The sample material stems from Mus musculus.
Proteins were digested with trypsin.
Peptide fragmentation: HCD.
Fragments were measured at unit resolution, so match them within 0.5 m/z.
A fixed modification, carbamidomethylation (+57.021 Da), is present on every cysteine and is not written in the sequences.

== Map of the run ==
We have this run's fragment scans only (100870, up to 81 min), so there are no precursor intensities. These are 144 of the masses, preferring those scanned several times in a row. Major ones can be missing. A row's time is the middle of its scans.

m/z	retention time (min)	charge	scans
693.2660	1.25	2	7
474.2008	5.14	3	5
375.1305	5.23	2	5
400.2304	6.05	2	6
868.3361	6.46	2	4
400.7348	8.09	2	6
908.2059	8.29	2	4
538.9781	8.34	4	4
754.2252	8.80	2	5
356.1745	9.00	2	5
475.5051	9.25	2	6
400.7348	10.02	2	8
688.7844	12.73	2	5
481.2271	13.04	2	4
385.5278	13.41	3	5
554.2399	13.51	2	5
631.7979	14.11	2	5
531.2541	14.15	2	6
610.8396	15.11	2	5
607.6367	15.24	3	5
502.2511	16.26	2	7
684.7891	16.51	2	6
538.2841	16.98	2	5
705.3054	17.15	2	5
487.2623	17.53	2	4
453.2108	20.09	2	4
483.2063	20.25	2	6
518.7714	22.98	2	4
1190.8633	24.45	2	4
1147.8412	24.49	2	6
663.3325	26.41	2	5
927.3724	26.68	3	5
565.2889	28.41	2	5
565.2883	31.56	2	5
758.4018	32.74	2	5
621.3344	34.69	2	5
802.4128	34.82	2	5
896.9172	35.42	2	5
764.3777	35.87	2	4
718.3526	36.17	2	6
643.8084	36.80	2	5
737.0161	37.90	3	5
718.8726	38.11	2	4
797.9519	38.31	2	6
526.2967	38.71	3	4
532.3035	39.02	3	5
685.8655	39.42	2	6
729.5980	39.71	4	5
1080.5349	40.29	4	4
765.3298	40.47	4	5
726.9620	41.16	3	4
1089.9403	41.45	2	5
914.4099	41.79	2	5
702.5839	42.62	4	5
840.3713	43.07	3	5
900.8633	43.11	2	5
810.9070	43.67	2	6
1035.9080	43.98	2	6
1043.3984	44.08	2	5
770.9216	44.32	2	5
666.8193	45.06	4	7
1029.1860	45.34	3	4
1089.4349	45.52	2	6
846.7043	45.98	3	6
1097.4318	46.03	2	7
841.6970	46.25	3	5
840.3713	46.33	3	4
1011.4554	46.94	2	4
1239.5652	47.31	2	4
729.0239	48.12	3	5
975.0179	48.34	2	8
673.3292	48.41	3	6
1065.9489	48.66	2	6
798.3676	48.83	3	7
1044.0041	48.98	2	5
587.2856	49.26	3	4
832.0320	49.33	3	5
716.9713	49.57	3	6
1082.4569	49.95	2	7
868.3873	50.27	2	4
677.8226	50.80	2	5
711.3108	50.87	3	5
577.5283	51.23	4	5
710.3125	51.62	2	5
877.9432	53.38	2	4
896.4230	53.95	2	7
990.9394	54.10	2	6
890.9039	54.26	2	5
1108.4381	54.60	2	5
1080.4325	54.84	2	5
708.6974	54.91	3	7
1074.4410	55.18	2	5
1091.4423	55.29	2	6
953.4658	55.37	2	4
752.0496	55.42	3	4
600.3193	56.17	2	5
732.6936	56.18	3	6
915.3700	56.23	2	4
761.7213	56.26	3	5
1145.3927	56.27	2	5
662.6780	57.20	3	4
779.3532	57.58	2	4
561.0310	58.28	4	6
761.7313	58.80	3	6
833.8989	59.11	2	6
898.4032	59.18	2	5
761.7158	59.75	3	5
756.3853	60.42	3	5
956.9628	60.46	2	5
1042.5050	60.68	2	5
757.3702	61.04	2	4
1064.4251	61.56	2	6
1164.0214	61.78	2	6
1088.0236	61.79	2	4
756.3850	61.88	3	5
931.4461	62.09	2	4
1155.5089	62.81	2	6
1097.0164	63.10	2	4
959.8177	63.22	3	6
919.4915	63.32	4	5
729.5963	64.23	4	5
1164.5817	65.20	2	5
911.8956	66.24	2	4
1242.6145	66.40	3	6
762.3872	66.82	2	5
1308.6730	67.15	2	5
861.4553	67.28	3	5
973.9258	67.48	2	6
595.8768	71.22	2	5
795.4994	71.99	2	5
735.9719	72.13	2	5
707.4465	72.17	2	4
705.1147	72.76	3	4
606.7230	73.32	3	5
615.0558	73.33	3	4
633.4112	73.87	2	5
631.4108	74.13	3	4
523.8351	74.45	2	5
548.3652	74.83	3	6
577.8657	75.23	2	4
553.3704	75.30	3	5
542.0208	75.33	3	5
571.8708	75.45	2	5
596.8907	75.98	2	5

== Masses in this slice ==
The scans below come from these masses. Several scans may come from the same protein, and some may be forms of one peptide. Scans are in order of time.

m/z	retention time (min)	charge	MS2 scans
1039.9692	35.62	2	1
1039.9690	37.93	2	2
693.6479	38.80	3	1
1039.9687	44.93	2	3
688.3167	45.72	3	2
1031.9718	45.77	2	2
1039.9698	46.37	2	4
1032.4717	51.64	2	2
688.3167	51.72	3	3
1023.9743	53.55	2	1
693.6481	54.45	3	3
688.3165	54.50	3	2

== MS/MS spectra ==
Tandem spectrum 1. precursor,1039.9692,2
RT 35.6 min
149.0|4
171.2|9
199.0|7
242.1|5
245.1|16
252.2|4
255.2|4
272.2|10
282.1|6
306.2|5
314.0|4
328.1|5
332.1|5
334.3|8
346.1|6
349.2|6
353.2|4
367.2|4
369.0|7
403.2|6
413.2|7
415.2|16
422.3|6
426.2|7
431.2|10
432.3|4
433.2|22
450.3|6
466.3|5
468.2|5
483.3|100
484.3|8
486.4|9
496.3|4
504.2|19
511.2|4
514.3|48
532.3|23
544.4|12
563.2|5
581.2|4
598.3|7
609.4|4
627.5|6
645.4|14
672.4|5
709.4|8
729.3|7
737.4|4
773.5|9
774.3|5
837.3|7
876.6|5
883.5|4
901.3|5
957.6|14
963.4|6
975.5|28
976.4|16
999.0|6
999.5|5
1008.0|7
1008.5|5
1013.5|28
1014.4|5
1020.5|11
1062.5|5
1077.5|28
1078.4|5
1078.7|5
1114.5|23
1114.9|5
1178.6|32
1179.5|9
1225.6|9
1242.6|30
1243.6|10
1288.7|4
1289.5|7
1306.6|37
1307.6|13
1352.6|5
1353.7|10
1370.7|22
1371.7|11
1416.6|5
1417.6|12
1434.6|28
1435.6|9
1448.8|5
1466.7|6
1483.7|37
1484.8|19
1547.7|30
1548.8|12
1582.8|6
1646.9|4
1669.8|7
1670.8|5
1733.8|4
Possible identities:
#1 TPM(+15.99)SVLQQTGGSM(+15.99)MDGPGPR (0.90)
#2 TPM(+15.99)SVLQQTGGSMM(+15.99)DGPGPR (0.10)
Positional isomers that this scan does not fully resolve.
Peak labels (best match): 483.3: y5, 514.3: b5-H2O, 1306.6: y13, 1178.6: y12, 1547.7: y15, 1434.6: y14, 1077.5: y11, 532.3: b5, 433.2: b4, 504.2: a5, 415.2: b4-H2O, 645.4: b6, 1307.6: y13 iso1, 1548.8: y15 iso1, 1417.6: y14-NH3, 1020.5: y10, 272.2: y2, 1435.6: y14 iso1, 171.2: a2, 773.5: b7, 1179.5: y12 iso1, 484.3: y5 iso1, 426.2: y4, 598.3: y6, 1289.5: y13-NH3, 729.3: y7, 199.0: b2, 963.4: y9, 346.1: b3, 1078.4: y11 iso1, 774.3: b7 iso1, 466.3: y5-NH3, 328.1: b3-H2O, 1416.6: y14-H2O, 1646.9: y16, 255.2: y2-NH3, 883.5: b8-H2O, 1288.7: y13-H2O

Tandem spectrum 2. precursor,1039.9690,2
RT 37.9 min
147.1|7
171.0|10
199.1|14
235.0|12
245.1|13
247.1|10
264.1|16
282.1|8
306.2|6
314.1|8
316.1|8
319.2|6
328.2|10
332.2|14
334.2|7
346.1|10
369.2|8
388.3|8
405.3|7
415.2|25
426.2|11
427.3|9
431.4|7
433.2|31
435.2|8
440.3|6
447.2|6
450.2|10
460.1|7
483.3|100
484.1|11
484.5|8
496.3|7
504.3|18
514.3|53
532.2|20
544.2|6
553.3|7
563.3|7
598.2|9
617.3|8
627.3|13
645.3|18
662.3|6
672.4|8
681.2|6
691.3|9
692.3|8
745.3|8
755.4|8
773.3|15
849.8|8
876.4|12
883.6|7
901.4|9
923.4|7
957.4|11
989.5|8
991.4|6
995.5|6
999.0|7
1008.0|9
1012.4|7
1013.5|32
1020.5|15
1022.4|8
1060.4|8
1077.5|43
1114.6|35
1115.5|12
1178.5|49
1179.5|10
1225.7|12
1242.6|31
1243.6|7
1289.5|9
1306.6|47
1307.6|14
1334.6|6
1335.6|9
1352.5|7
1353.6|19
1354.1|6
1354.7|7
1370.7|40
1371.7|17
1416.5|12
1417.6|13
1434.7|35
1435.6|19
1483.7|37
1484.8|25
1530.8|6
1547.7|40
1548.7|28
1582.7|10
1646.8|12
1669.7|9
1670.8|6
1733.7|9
The same precursor as scan 1, but 2 min later. A modification may sit on another residue here, which would move the fragments between the two sites. Shared peaks include that scan's y6, y10, y11, y12, y13, y14, y15 and y16.
Possible identities:
#1 TPM(+15.99)SVLQQTGGSMM(+15.99)DGPGPR (0.90)
#2 TPM(+15.99)SVLQQTGGSM(+15.99)MDGPGPR (0.05)
Positional isomers that this scan does not fully resolve.
Peak labels (best match): 483.3: y5, 514.3: b5-H2O, 1178.5: y12, 1306.6: y13, 1077.5: y11, 1547.7: y15, 1434.7: y14, 433.2: b4, 1548.7: y15 iso1, 415.2: b4-H2O, 532.2: b5, 1435.6: y14 iso1, 645.3: b6, 504.3: a5, 1020.5: y10, 773.3: b7, 199.1: b2, 1307.6: y13 iso1, 1417.6: y14-NH3, 627.3: b6-H2O, 1646.8: y16, 1416.5: y14-H2O, 876.4: y8, 426.2: y4, 328.2: b3-H2O, 346.1: b3, 1179.5: y12 iso1, 171.0: a2, 1289.5: y13-NH3, 598.2: y6, 901.4: b8, 1733.7: y17 or b17-NH3, 745.3: y7, 1060.4: y11-NH3, 755.4: b7-H2O, 989.5: y19++, 617.3: a6, 405.3: a4, 1530.8: y15-NH3, 1334.6: b13

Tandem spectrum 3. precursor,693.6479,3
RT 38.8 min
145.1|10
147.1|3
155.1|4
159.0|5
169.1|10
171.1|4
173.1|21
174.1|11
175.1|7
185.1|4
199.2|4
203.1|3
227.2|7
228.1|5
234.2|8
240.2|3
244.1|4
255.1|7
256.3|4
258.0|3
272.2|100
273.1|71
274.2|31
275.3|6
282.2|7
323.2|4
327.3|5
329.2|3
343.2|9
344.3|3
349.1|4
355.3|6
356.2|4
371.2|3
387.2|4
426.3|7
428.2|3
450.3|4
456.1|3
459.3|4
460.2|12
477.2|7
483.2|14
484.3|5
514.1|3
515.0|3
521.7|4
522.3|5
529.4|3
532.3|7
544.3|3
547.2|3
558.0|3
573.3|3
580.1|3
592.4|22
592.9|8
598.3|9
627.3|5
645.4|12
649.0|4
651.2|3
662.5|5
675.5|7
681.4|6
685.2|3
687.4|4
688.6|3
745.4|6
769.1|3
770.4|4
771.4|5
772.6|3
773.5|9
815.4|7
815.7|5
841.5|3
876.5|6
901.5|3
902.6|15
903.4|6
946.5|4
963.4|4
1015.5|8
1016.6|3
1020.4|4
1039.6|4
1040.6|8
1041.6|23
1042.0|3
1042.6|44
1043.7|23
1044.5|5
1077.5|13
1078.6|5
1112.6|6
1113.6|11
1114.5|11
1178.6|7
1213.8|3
Same neutral mass as scan 2, at another charge. Shared peaks include scan 2's b8, y4, y5, y6, y7, y8, y10 and y11.
Possible identities:
#1 TPM(+15.99)SVLQQTGGSMM(+15.99)DGPGPR (0.95)
Peak labels: 272.2: y2, 1041.6: b10-H2O, 483.2: y5, 1077.5: y11, 645.4: b6, 598.3: y6, 773.5: b7, 532.3: b5, 426.3: y4, 255.1: y2-NH3, 745.4: y7, 876.5: y8, 484.3: y5 iso1, 1078.6: y11 iso1, 627.3: b6-H2O, 171.1: a2, 963.4: y9, 199.2: b2, 1020.4: y10, 901.5: b8

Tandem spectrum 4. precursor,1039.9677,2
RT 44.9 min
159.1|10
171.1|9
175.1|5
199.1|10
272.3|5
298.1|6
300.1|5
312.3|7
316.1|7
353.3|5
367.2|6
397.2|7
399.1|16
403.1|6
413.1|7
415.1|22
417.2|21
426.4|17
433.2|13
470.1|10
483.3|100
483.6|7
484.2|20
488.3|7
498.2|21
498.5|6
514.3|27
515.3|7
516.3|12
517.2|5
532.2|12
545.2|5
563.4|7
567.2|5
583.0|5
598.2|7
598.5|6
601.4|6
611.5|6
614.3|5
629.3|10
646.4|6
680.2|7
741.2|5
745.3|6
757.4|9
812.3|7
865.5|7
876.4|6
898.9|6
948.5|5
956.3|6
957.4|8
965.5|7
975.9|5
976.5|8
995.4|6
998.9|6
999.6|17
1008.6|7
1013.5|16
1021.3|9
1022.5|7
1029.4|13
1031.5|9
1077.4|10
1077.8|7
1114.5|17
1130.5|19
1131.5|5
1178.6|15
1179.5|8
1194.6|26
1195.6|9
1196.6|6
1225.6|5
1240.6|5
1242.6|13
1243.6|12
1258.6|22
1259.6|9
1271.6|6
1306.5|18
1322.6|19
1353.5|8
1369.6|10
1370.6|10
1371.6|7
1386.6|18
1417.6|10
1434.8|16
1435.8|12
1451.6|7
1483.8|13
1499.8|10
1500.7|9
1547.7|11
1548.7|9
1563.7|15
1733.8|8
The same neutral mass as scan 3, in a different charge state, but 6 min later. Recurring here: that scan's b2, b5, y2, y4, y5, y6, y8 and y11.
Possible identities:
#1 TPM(+15.99)SVLQQTGGSMM(+15.99)DGPGPR (0.80)
#2 TPM(+15.99)SVLQQTGGSM(+15.99)MDGPGPR (0.15)
Positional isomers that this scan does not fully resolve.
Peak labels (best match): 483.3: y5, 514.3: b5-H2O, 415.1: b4-H2O, 1306.5: y13, 426.4: y4, 1434.8: y14, 1178.6: y12, 433.2: b4, 532.2: b5, 1435.8: y14 iso1, 1547.7: y15, 1077.4: y11, 199.1: b2, 1417.6: y14-NH3, 171.1: a2, 1548.7: y15 iso1, 1179.5: y12 iso1, 312.3: y3-NH3, 515.3: b5-H2O iso1, 598.2: y6, 876.4: y8, 272.3: y2, 175.1: y1

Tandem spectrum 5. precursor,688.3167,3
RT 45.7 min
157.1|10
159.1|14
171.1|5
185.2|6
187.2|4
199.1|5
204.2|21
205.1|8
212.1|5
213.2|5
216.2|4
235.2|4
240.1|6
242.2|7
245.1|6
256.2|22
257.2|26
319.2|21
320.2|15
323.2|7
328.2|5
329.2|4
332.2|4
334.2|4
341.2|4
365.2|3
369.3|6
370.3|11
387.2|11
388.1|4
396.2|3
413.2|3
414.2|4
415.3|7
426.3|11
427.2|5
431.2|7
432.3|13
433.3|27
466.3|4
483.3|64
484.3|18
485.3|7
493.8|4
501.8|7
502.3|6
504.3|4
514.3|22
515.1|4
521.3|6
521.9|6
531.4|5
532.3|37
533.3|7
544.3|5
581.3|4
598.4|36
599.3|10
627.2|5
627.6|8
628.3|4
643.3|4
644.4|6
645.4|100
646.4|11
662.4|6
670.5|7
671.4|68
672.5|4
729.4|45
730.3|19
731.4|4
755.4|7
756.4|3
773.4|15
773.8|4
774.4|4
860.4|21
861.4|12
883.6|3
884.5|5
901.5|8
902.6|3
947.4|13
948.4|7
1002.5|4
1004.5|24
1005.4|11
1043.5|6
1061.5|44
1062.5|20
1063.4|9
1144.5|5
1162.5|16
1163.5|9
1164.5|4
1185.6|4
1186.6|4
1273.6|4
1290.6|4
Compared with scan 3, the neutral mass is about 15.99 Da lighter. Recurring here: that scan's b2, b5, b6, b7, b8, y4, y5 and y6. Shifted by that mass: that scan's y7 to 729.4, y8 to 860.4, y9 to 947.4, y10 to 1004.5, y11 to 1061.5.
Possible identities:
#1 TPM(+15.99)SVLQQTGGSMMDGPGPR (0.99)
Peak labels: 645.4: b6, 483.3: y5, 729.4: y7, 1061.5: y11, 532.3: b5, 598.4: y6, 433.3: b4, 1004.5: y10, 514.3: b5-H2O, 860.4: y8, 1062.5: y11 iso1, 730.3: y7 iso1, 484.3: y5 iso1, 1162.5: y12, 773.4: b7, 947.4: y9, 861.4: y8 iso1, 426.3: y4, 646.4: b6 iso1, 1005.4: y10 iso1, 599.3: y6 iso1, 157.1: y1-H2O, 1163.5: y12 iso1, 901.5: b8, 242.2: y5++, 948.4: y9 iso1, 415.3: b4-H2O, 533.3: b5 iso1, 1043.5: y11-H2O, 884.5: b8-NH3, 328.2: b3-H2O, 531.4: y11++, 199.1: b2, 1144.5: y12-H2O, 466.3: y5-NH3, 1290.6: y13, 1002.5: b9, 1273.6: y13-NH3, 1185.6: b12-H2O, 581.3: y6-NH3, 883.6: b8-H2O, 902.6: b8 iso1

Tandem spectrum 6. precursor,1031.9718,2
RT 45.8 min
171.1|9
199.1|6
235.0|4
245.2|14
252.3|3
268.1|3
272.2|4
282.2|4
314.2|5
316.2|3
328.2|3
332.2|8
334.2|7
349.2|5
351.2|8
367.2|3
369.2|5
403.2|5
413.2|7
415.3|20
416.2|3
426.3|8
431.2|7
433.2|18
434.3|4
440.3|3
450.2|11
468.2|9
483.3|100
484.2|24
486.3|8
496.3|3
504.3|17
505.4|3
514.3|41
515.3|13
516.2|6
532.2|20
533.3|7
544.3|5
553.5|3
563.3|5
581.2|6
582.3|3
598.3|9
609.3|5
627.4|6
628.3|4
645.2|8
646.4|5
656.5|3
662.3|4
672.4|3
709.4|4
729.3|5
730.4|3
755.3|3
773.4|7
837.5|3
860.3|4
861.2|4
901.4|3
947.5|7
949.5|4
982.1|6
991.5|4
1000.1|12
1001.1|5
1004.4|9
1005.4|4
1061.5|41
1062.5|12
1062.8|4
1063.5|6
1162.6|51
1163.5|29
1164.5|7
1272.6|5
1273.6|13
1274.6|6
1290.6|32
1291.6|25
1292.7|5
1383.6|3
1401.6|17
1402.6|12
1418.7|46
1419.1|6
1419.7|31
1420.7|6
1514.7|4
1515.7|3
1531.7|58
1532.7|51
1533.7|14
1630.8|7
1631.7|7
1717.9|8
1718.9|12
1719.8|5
Same neutral mass as scan 5, at another charge and at about the same time. The peaks in common include scan 5's y6, y7, y8, y9, y10, y11, y12 and y13.
Possible identities:
#1 TPM(+15.99)SVLQQTGGSMMDGPGPR (0.98)
Peak labels: 483.3: y5, 1531.7: y15, 1532.7: y15 iso1, 1162.6: y12, 1418.7: y14, 1061.5: y11, 514.3: b5-H2O, 1290.6: y13, 1163.5: y12 iso1, 1291.6: y13 iso1, 484.2: y5 iso1, 532.2: b5, 415.3: b4-H2O, 433.2: b4, 504.3: a5, 1401.6: y14-NH3, 1273.6: y13-NH3, 515.3: b5-H2O iso1, 1402.6: y14-NH3 iso1, 1062.5: y11 iso1, 171.1: a2, 1004.4: y10, 598.3: y6, 426.3: y4, 645.2: b6, 1717.9: y17, 1630.8: y16, 533.3: b5 iso1, 773.4: b7, 947.5: y9, 1631.7: y16 iso1, 627.4: b6-H2O, 1274.6: y13-NH3 iso1, 199.1: b2, 581.2: y6-NH3, 1272.6: y13-H2O, 729.3: y7, 272.2: y2, 1005.4: y10 iso1, 434.3: b4 iso1, 1514.7: y15-NH3, 860.3: y8, 901.4: b8, 416.2: b4-H2O iso1, 755.3: b7-H2O, 328.2: b3-H2O, 730.4: y7 iso1, 1515.7: y15-NH3 iso1

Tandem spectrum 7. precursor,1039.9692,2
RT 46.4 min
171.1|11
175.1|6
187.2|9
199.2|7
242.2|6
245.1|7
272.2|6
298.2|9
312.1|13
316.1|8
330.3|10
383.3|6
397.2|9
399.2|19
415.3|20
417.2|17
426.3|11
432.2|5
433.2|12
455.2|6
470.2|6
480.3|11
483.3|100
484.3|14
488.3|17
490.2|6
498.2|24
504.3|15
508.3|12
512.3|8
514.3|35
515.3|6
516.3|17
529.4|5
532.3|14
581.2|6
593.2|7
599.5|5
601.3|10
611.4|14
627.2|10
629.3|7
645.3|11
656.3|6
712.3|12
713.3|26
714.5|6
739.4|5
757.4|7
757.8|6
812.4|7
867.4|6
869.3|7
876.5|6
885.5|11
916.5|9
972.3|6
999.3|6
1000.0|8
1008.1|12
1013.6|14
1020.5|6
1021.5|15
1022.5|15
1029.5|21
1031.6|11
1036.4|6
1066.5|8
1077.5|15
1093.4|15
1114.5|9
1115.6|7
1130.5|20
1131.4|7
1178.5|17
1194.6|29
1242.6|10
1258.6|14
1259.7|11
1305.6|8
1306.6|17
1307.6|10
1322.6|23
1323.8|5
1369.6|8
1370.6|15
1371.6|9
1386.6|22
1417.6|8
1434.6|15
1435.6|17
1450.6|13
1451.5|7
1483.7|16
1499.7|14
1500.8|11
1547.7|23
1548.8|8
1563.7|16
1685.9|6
The same precursor as scan 1, but 11 min later. A modification may sit on another residue here, which would move the fragments between the two sites. The peaks in common include scan 1's b2, y2, y4 and y5.
Possible identities:
#1 TPMSVLQQTGGSM(+15.99)M(+15.99)DGPGPR (0.98)
Peak labels: 483.3: y5, 1194.6: y12, 498.2: b5-H2O, 1322.6: y13, 399.2: b4-H2O, 516.3: b5, 417.2: b4, 488.3: a5, 1563.7: y15, 1093.4: y11, 484.3: y5 iso1, 611.4: b6-H2O, 312.1: b3-H2O or y3-NH3, 1450.6: y14, 171.1: a2, 885.5: b8, 426.3: y4, 330.3: b3, 601.3: a6, 1451.5: y14 iso1, 757.4: b7, 629.3: b6, 199.2: b2, 175.1: y1, 272.2: y2, 1036.4: y10, 581.2: y6-NH3, 867.4: b8-H2O, 739.4: b7-H2O, 1323.8: y13 iso1

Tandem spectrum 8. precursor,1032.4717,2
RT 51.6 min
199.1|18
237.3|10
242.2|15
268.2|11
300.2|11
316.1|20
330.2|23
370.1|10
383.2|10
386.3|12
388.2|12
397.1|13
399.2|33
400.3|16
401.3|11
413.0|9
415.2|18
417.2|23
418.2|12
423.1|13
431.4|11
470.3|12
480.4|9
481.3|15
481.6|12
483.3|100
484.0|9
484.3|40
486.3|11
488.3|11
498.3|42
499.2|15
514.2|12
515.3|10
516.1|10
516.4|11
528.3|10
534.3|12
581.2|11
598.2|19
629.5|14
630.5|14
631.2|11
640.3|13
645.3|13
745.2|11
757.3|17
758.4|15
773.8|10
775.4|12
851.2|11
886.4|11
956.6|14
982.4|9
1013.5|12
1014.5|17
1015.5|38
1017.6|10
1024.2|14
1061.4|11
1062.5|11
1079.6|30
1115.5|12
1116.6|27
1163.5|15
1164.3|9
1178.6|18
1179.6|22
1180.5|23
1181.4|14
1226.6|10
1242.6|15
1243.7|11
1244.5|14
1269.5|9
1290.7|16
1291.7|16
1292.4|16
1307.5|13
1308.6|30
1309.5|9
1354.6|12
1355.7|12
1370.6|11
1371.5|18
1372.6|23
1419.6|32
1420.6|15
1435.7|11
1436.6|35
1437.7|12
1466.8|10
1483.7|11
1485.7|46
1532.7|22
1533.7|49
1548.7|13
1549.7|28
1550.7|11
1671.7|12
Compared with scan 6, the neutral mass is about 1.00 Da heavier. Shared peaks include that scan's b2, y5 and y6.
Possible identities:
#1 TPMSVLQQ(+0.98)TGGSMM(+15.99)DGPGPR (0.70)
#2 TPMSVLQQTGGSMM(+15.99)DGPGPR with an M+1 precursor (0.10)
#3 other (0.20)
Either deamidation, or the instrument picked a heavier isotope.
Peak labels (best match): 483.3: y5, 498.3: b5-H2O, 399.2: b4-H2O, 330.2: b3, 417.2: b4, 598.2: y6, 199.1: b2, 1178.6: y12, 757.3: b7, 499.2: b5-H2O iso1, 1307.5: y13, 1548.7: y15, 886.4: b8, 1435.7: y14, 745.2: y7, 488.3: a5

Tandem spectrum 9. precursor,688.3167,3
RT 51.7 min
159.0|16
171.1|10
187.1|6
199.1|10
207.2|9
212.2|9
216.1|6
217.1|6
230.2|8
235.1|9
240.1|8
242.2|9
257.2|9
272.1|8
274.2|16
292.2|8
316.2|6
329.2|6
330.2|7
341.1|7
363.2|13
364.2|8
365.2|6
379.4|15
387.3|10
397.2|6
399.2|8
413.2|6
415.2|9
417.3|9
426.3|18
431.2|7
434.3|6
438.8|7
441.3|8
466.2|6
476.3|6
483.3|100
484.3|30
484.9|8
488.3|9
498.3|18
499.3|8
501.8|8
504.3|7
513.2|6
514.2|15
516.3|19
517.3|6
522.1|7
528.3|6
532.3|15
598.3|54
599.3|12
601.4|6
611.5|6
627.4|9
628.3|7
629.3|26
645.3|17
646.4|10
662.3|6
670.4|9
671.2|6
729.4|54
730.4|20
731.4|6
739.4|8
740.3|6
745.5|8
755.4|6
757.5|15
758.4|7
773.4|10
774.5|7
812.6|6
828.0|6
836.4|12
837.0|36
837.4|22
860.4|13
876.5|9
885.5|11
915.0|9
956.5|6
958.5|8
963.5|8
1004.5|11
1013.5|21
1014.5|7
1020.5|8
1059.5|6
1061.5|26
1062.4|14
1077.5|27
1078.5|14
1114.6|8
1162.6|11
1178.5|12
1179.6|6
Same precursor as scan 5, but 6 min later. A modification may sit on another residue here, which would move the fragments between the two sites. Recurring here: that scan's b2, y4, y5, y5++, y6 and y7.
Possible identities:
#1 TPMSVLQQTGGSM(+15.99)MDGPGPR (0.90)
#2 TPMSVLQQTGGSMM(+15.99)DGPGPR (0.10)
Positional isomers that this scan does not fully resolve.
Peak labels (best match): 483.3: y5, 598.3: y6, 729.4: y7, 484.3: y5 iso1, 1077.5: y11, 629.3: b6, 730.4: y7 iso1, 516.3: b5, 426.3: y4, 498.3: b5-H2O, 757.5: b7, 1078.5: y11 iso1, 1178.5: y12, 599.3: y6 iso1, 885.5: b8, 199.1: b2, 171.1: a2, 876.5: y8, 488.3: a5, 242.2: y5++, 417.3: b4, 963.5: y9, 499.3: b5-H2O iso1, 1020.5: y10, 399.2: b4-H2O, 272.1: y2, 739.4: b7-H2O, 958.5: a9, 330.2: b3, 438.8: y8++, 758.4: b7 iso1, 601.4: a6, 329.2: y3, 517.3: b5 iso1, 1059.5: y11-H2O, 1179.6: y12 iso1

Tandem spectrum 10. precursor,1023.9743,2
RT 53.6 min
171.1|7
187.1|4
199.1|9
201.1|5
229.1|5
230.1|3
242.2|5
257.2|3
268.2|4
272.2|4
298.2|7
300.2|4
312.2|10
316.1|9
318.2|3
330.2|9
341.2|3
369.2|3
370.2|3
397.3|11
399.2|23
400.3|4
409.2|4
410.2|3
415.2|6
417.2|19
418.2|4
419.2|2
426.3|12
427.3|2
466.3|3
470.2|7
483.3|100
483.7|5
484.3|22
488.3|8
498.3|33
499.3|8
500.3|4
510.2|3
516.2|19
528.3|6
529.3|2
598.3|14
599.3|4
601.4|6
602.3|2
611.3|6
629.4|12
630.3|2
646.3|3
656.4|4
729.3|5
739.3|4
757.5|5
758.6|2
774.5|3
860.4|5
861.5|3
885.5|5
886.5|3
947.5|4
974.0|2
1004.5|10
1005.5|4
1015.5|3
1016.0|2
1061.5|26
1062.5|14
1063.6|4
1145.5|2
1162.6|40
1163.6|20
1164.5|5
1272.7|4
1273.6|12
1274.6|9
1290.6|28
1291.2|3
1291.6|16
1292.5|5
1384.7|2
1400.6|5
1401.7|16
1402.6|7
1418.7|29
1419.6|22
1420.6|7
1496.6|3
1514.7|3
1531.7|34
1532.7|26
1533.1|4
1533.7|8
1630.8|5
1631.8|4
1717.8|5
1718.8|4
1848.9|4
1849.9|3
Compared with scan 5, this peptide measures about 15.99 Da lighter. Shared peaks include scan 5's y6, y7, y8, y9, y10, y11, y12 and y13. Shifted by that mass: that scan's b4 to 417.2, b5 to 516.2, b6 to 629.4, b7 to 757.5, b8 to 885.5.
Possible identities:
#1 TPMSVLQQTGGSMMDGPGPR (0.99)
Peak labels: 483.3: y5, 1162.6: y12, 1531.7: y15, 498.3: b5-H2O, 1418.7: y14, 1290.6: y13, 1061.5: y11, 1532.7: y15 iso1, 399.2: b4-H2O, 1419.6: y14 iso1, 1163.6: y12 iso1, 417.2: b4, 516.2: b5, 1401.7: y14-NH3, 598.3: y6, 1062.5: y11 iso1, 426.3: y4, 1273.6: y13-NH3, 629.4: b6, 312.2: b3-H2O or y3-NH3, 1004.5: y10, 330.2: b3, 1274.6: y13-NH3 iso1, 199.1: b2, 488.3: a5, 1402.6: y14-NH3 iso1, 171.1: a2, 611.3: b6-H2O, 601.4: a6, 860.4: y8, 885.5: b8, 729.3: y7, 757.5: b7, 1630.8: y16, 1400.6: y14-H2O, 1717.8: y17, 272.2: y2, 1272.7: y13-H2O, 1631.8: y16 iso1, 1005.5: y10 iso1, 947.5: y9, 1718.8: b17, 418.2: b4 iso1, 400.3: b4-H2O iso1, 409.2: y4-NH3, 599.3: y6 iso1, 1848.9: y18, 466.3: y5-NH3, 861.5: y8 iso1, 1514.7: y15-NH3, 1849.9: y18 iso1, 886.5: b8 iso1, 1145.5: y12-NH3, 427.3: y4 iso1, 758.6: b7 iso1, 630.3: b6 iso1

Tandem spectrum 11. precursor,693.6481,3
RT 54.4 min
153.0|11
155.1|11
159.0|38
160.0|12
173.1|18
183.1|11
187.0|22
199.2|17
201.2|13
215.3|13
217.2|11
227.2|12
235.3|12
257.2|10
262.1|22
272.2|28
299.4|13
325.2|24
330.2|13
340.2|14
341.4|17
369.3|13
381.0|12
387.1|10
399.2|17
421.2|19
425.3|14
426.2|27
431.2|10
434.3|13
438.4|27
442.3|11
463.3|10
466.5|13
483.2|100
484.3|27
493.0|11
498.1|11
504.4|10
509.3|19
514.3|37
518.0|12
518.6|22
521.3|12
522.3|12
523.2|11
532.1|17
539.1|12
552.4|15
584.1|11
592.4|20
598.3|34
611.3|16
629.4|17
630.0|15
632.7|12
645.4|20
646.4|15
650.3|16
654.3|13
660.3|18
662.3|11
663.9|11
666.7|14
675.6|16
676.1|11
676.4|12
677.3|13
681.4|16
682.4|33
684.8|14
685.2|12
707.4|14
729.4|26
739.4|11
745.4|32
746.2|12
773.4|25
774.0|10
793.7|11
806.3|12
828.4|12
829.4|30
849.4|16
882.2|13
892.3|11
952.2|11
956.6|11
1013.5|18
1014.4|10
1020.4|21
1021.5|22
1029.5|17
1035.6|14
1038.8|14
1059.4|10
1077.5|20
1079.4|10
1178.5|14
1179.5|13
Same precursor as scan 3, but 16 min later. A modification may sit on another residue here, which would move the fragments between the two sites. Shared peaks include that scan's b5, b7, y2, y4, y5, y6, y10 and y11.
Possible identities:
#1 TPM(+15.99)SVLQQTGGSM(+15.99)MDGPGPR (0.60)
#2 TPM(+15.99)SVLQQTGGSMM(+15.99)DGPGPR (0.35)
Positional isomers that this scan does not fully resolve.
Peak labels (best match): 483.2: y5, 598.3: y6, 745.4: a7, 272.2: y2, 426.2: y4, 484.3: y5 iso1, 729.4: y7, 773.4: b7, 1020.4: y10, 1077.5: y11, 199.2: b2, 532.1: b5, 1178.5: y12, 676.1: b13++, 1059.4: b10 or y11-H2O

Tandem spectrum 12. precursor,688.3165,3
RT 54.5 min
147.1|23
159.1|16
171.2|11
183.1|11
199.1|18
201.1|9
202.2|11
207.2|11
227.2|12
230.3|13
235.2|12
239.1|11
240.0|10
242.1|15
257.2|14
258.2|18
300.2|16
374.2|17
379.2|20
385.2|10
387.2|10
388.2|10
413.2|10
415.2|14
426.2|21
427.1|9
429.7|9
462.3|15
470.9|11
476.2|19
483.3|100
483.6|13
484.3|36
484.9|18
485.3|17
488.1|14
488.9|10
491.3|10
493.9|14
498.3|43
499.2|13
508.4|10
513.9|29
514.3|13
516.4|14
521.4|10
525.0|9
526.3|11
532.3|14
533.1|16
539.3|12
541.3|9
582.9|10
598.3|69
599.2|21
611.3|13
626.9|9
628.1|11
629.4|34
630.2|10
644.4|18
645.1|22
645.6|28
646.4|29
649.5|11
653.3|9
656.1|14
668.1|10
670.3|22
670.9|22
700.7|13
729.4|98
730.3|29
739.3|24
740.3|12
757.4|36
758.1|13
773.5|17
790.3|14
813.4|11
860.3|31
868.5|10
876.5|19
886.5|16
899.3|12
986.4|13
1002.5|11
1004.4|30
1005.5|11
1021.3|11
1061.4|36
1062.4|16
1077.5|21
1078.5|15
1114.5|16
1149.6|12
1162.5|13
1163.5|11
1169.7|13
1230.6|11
Same precursor as scan 5, but 9 min later. The peaks in common include that scan's y4, y5, y6, y7, y8, y10, y11 and y12.
Possible identities:
#1 TPM(+15.99)SVLQQTGGSMMDGPGPR (0.85)
#2 TPMSVLQQTGGSM(+15.99)MDGPGPR (0.15)
Positional isomers that this scan does not fully resolve.
Peak labels (best match): 483.3: y5, 729.4: y7, 598.3: y6, 757.4: y15-H2O++, 1061.4: y11, 860.3: y8, 1004.4: y10, 730.3: y7 iso1, 599.2: y6 iso1, 426.2: y4, 199.1: b2, 773.5: b7, 1062.4: y11 iso1, 532.3: b5, 1162.5: y12, 1005.5: y10 iso1, 1163.5: y12 iso1, 1002.5: b9

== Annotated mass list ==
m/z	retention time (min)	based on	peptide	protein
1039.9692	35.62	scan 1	TPM(+15.99)SVLQQTGGSM(+15.99)MDGPGPR (site uncertain)	Srrm2
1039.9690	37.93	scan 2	TPM(+15.99)SVLQQTGGSMM(+15.99)DGPGPR (site uncertain)	Srrm2
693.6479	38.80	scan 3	TPM(+15.99)SVLQQTGGSMM(+15.99)DGPGPR	Srrm2
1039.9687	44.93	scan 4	TPM(+15.99)SVLQQTGGSMM(+15.99)DGPGPR (site uncertain)	Srrm2
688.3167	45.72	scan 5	TPM(+15.99)SVLQQTGGSMMDGPGPR	Srrm2
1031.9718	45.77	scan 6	TPM(+15.99)SVLQQTGGSMMDGPGPR	Srrm2
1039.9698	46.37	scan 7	TPMSVLQQTGGSM(+15.99)M(+15.99)DGPGPR	Srrm2
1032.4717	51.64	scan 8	TPMSVLQQ(+0.98)TGGSMM(+15.99)DGPGPR (uncertain)	Srrm2, if the peptide is right
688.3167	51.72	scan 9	TPMSVLQQTGGSM(+15.99)MDGPGPR (site uncertain)	Srrm2
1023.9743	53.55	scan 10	TPMSVLQQTGGSMMDGPGPR	Srrm2
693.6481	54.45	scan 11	TPM(+15.99)SVLQQTGGSM(+15.99)MDGPGPR (site uncertain)	Srrm2
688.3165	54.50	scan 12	TPM(+15.99)SVLQQTGGSMMDGPGPR (site uncertain)	Srrm2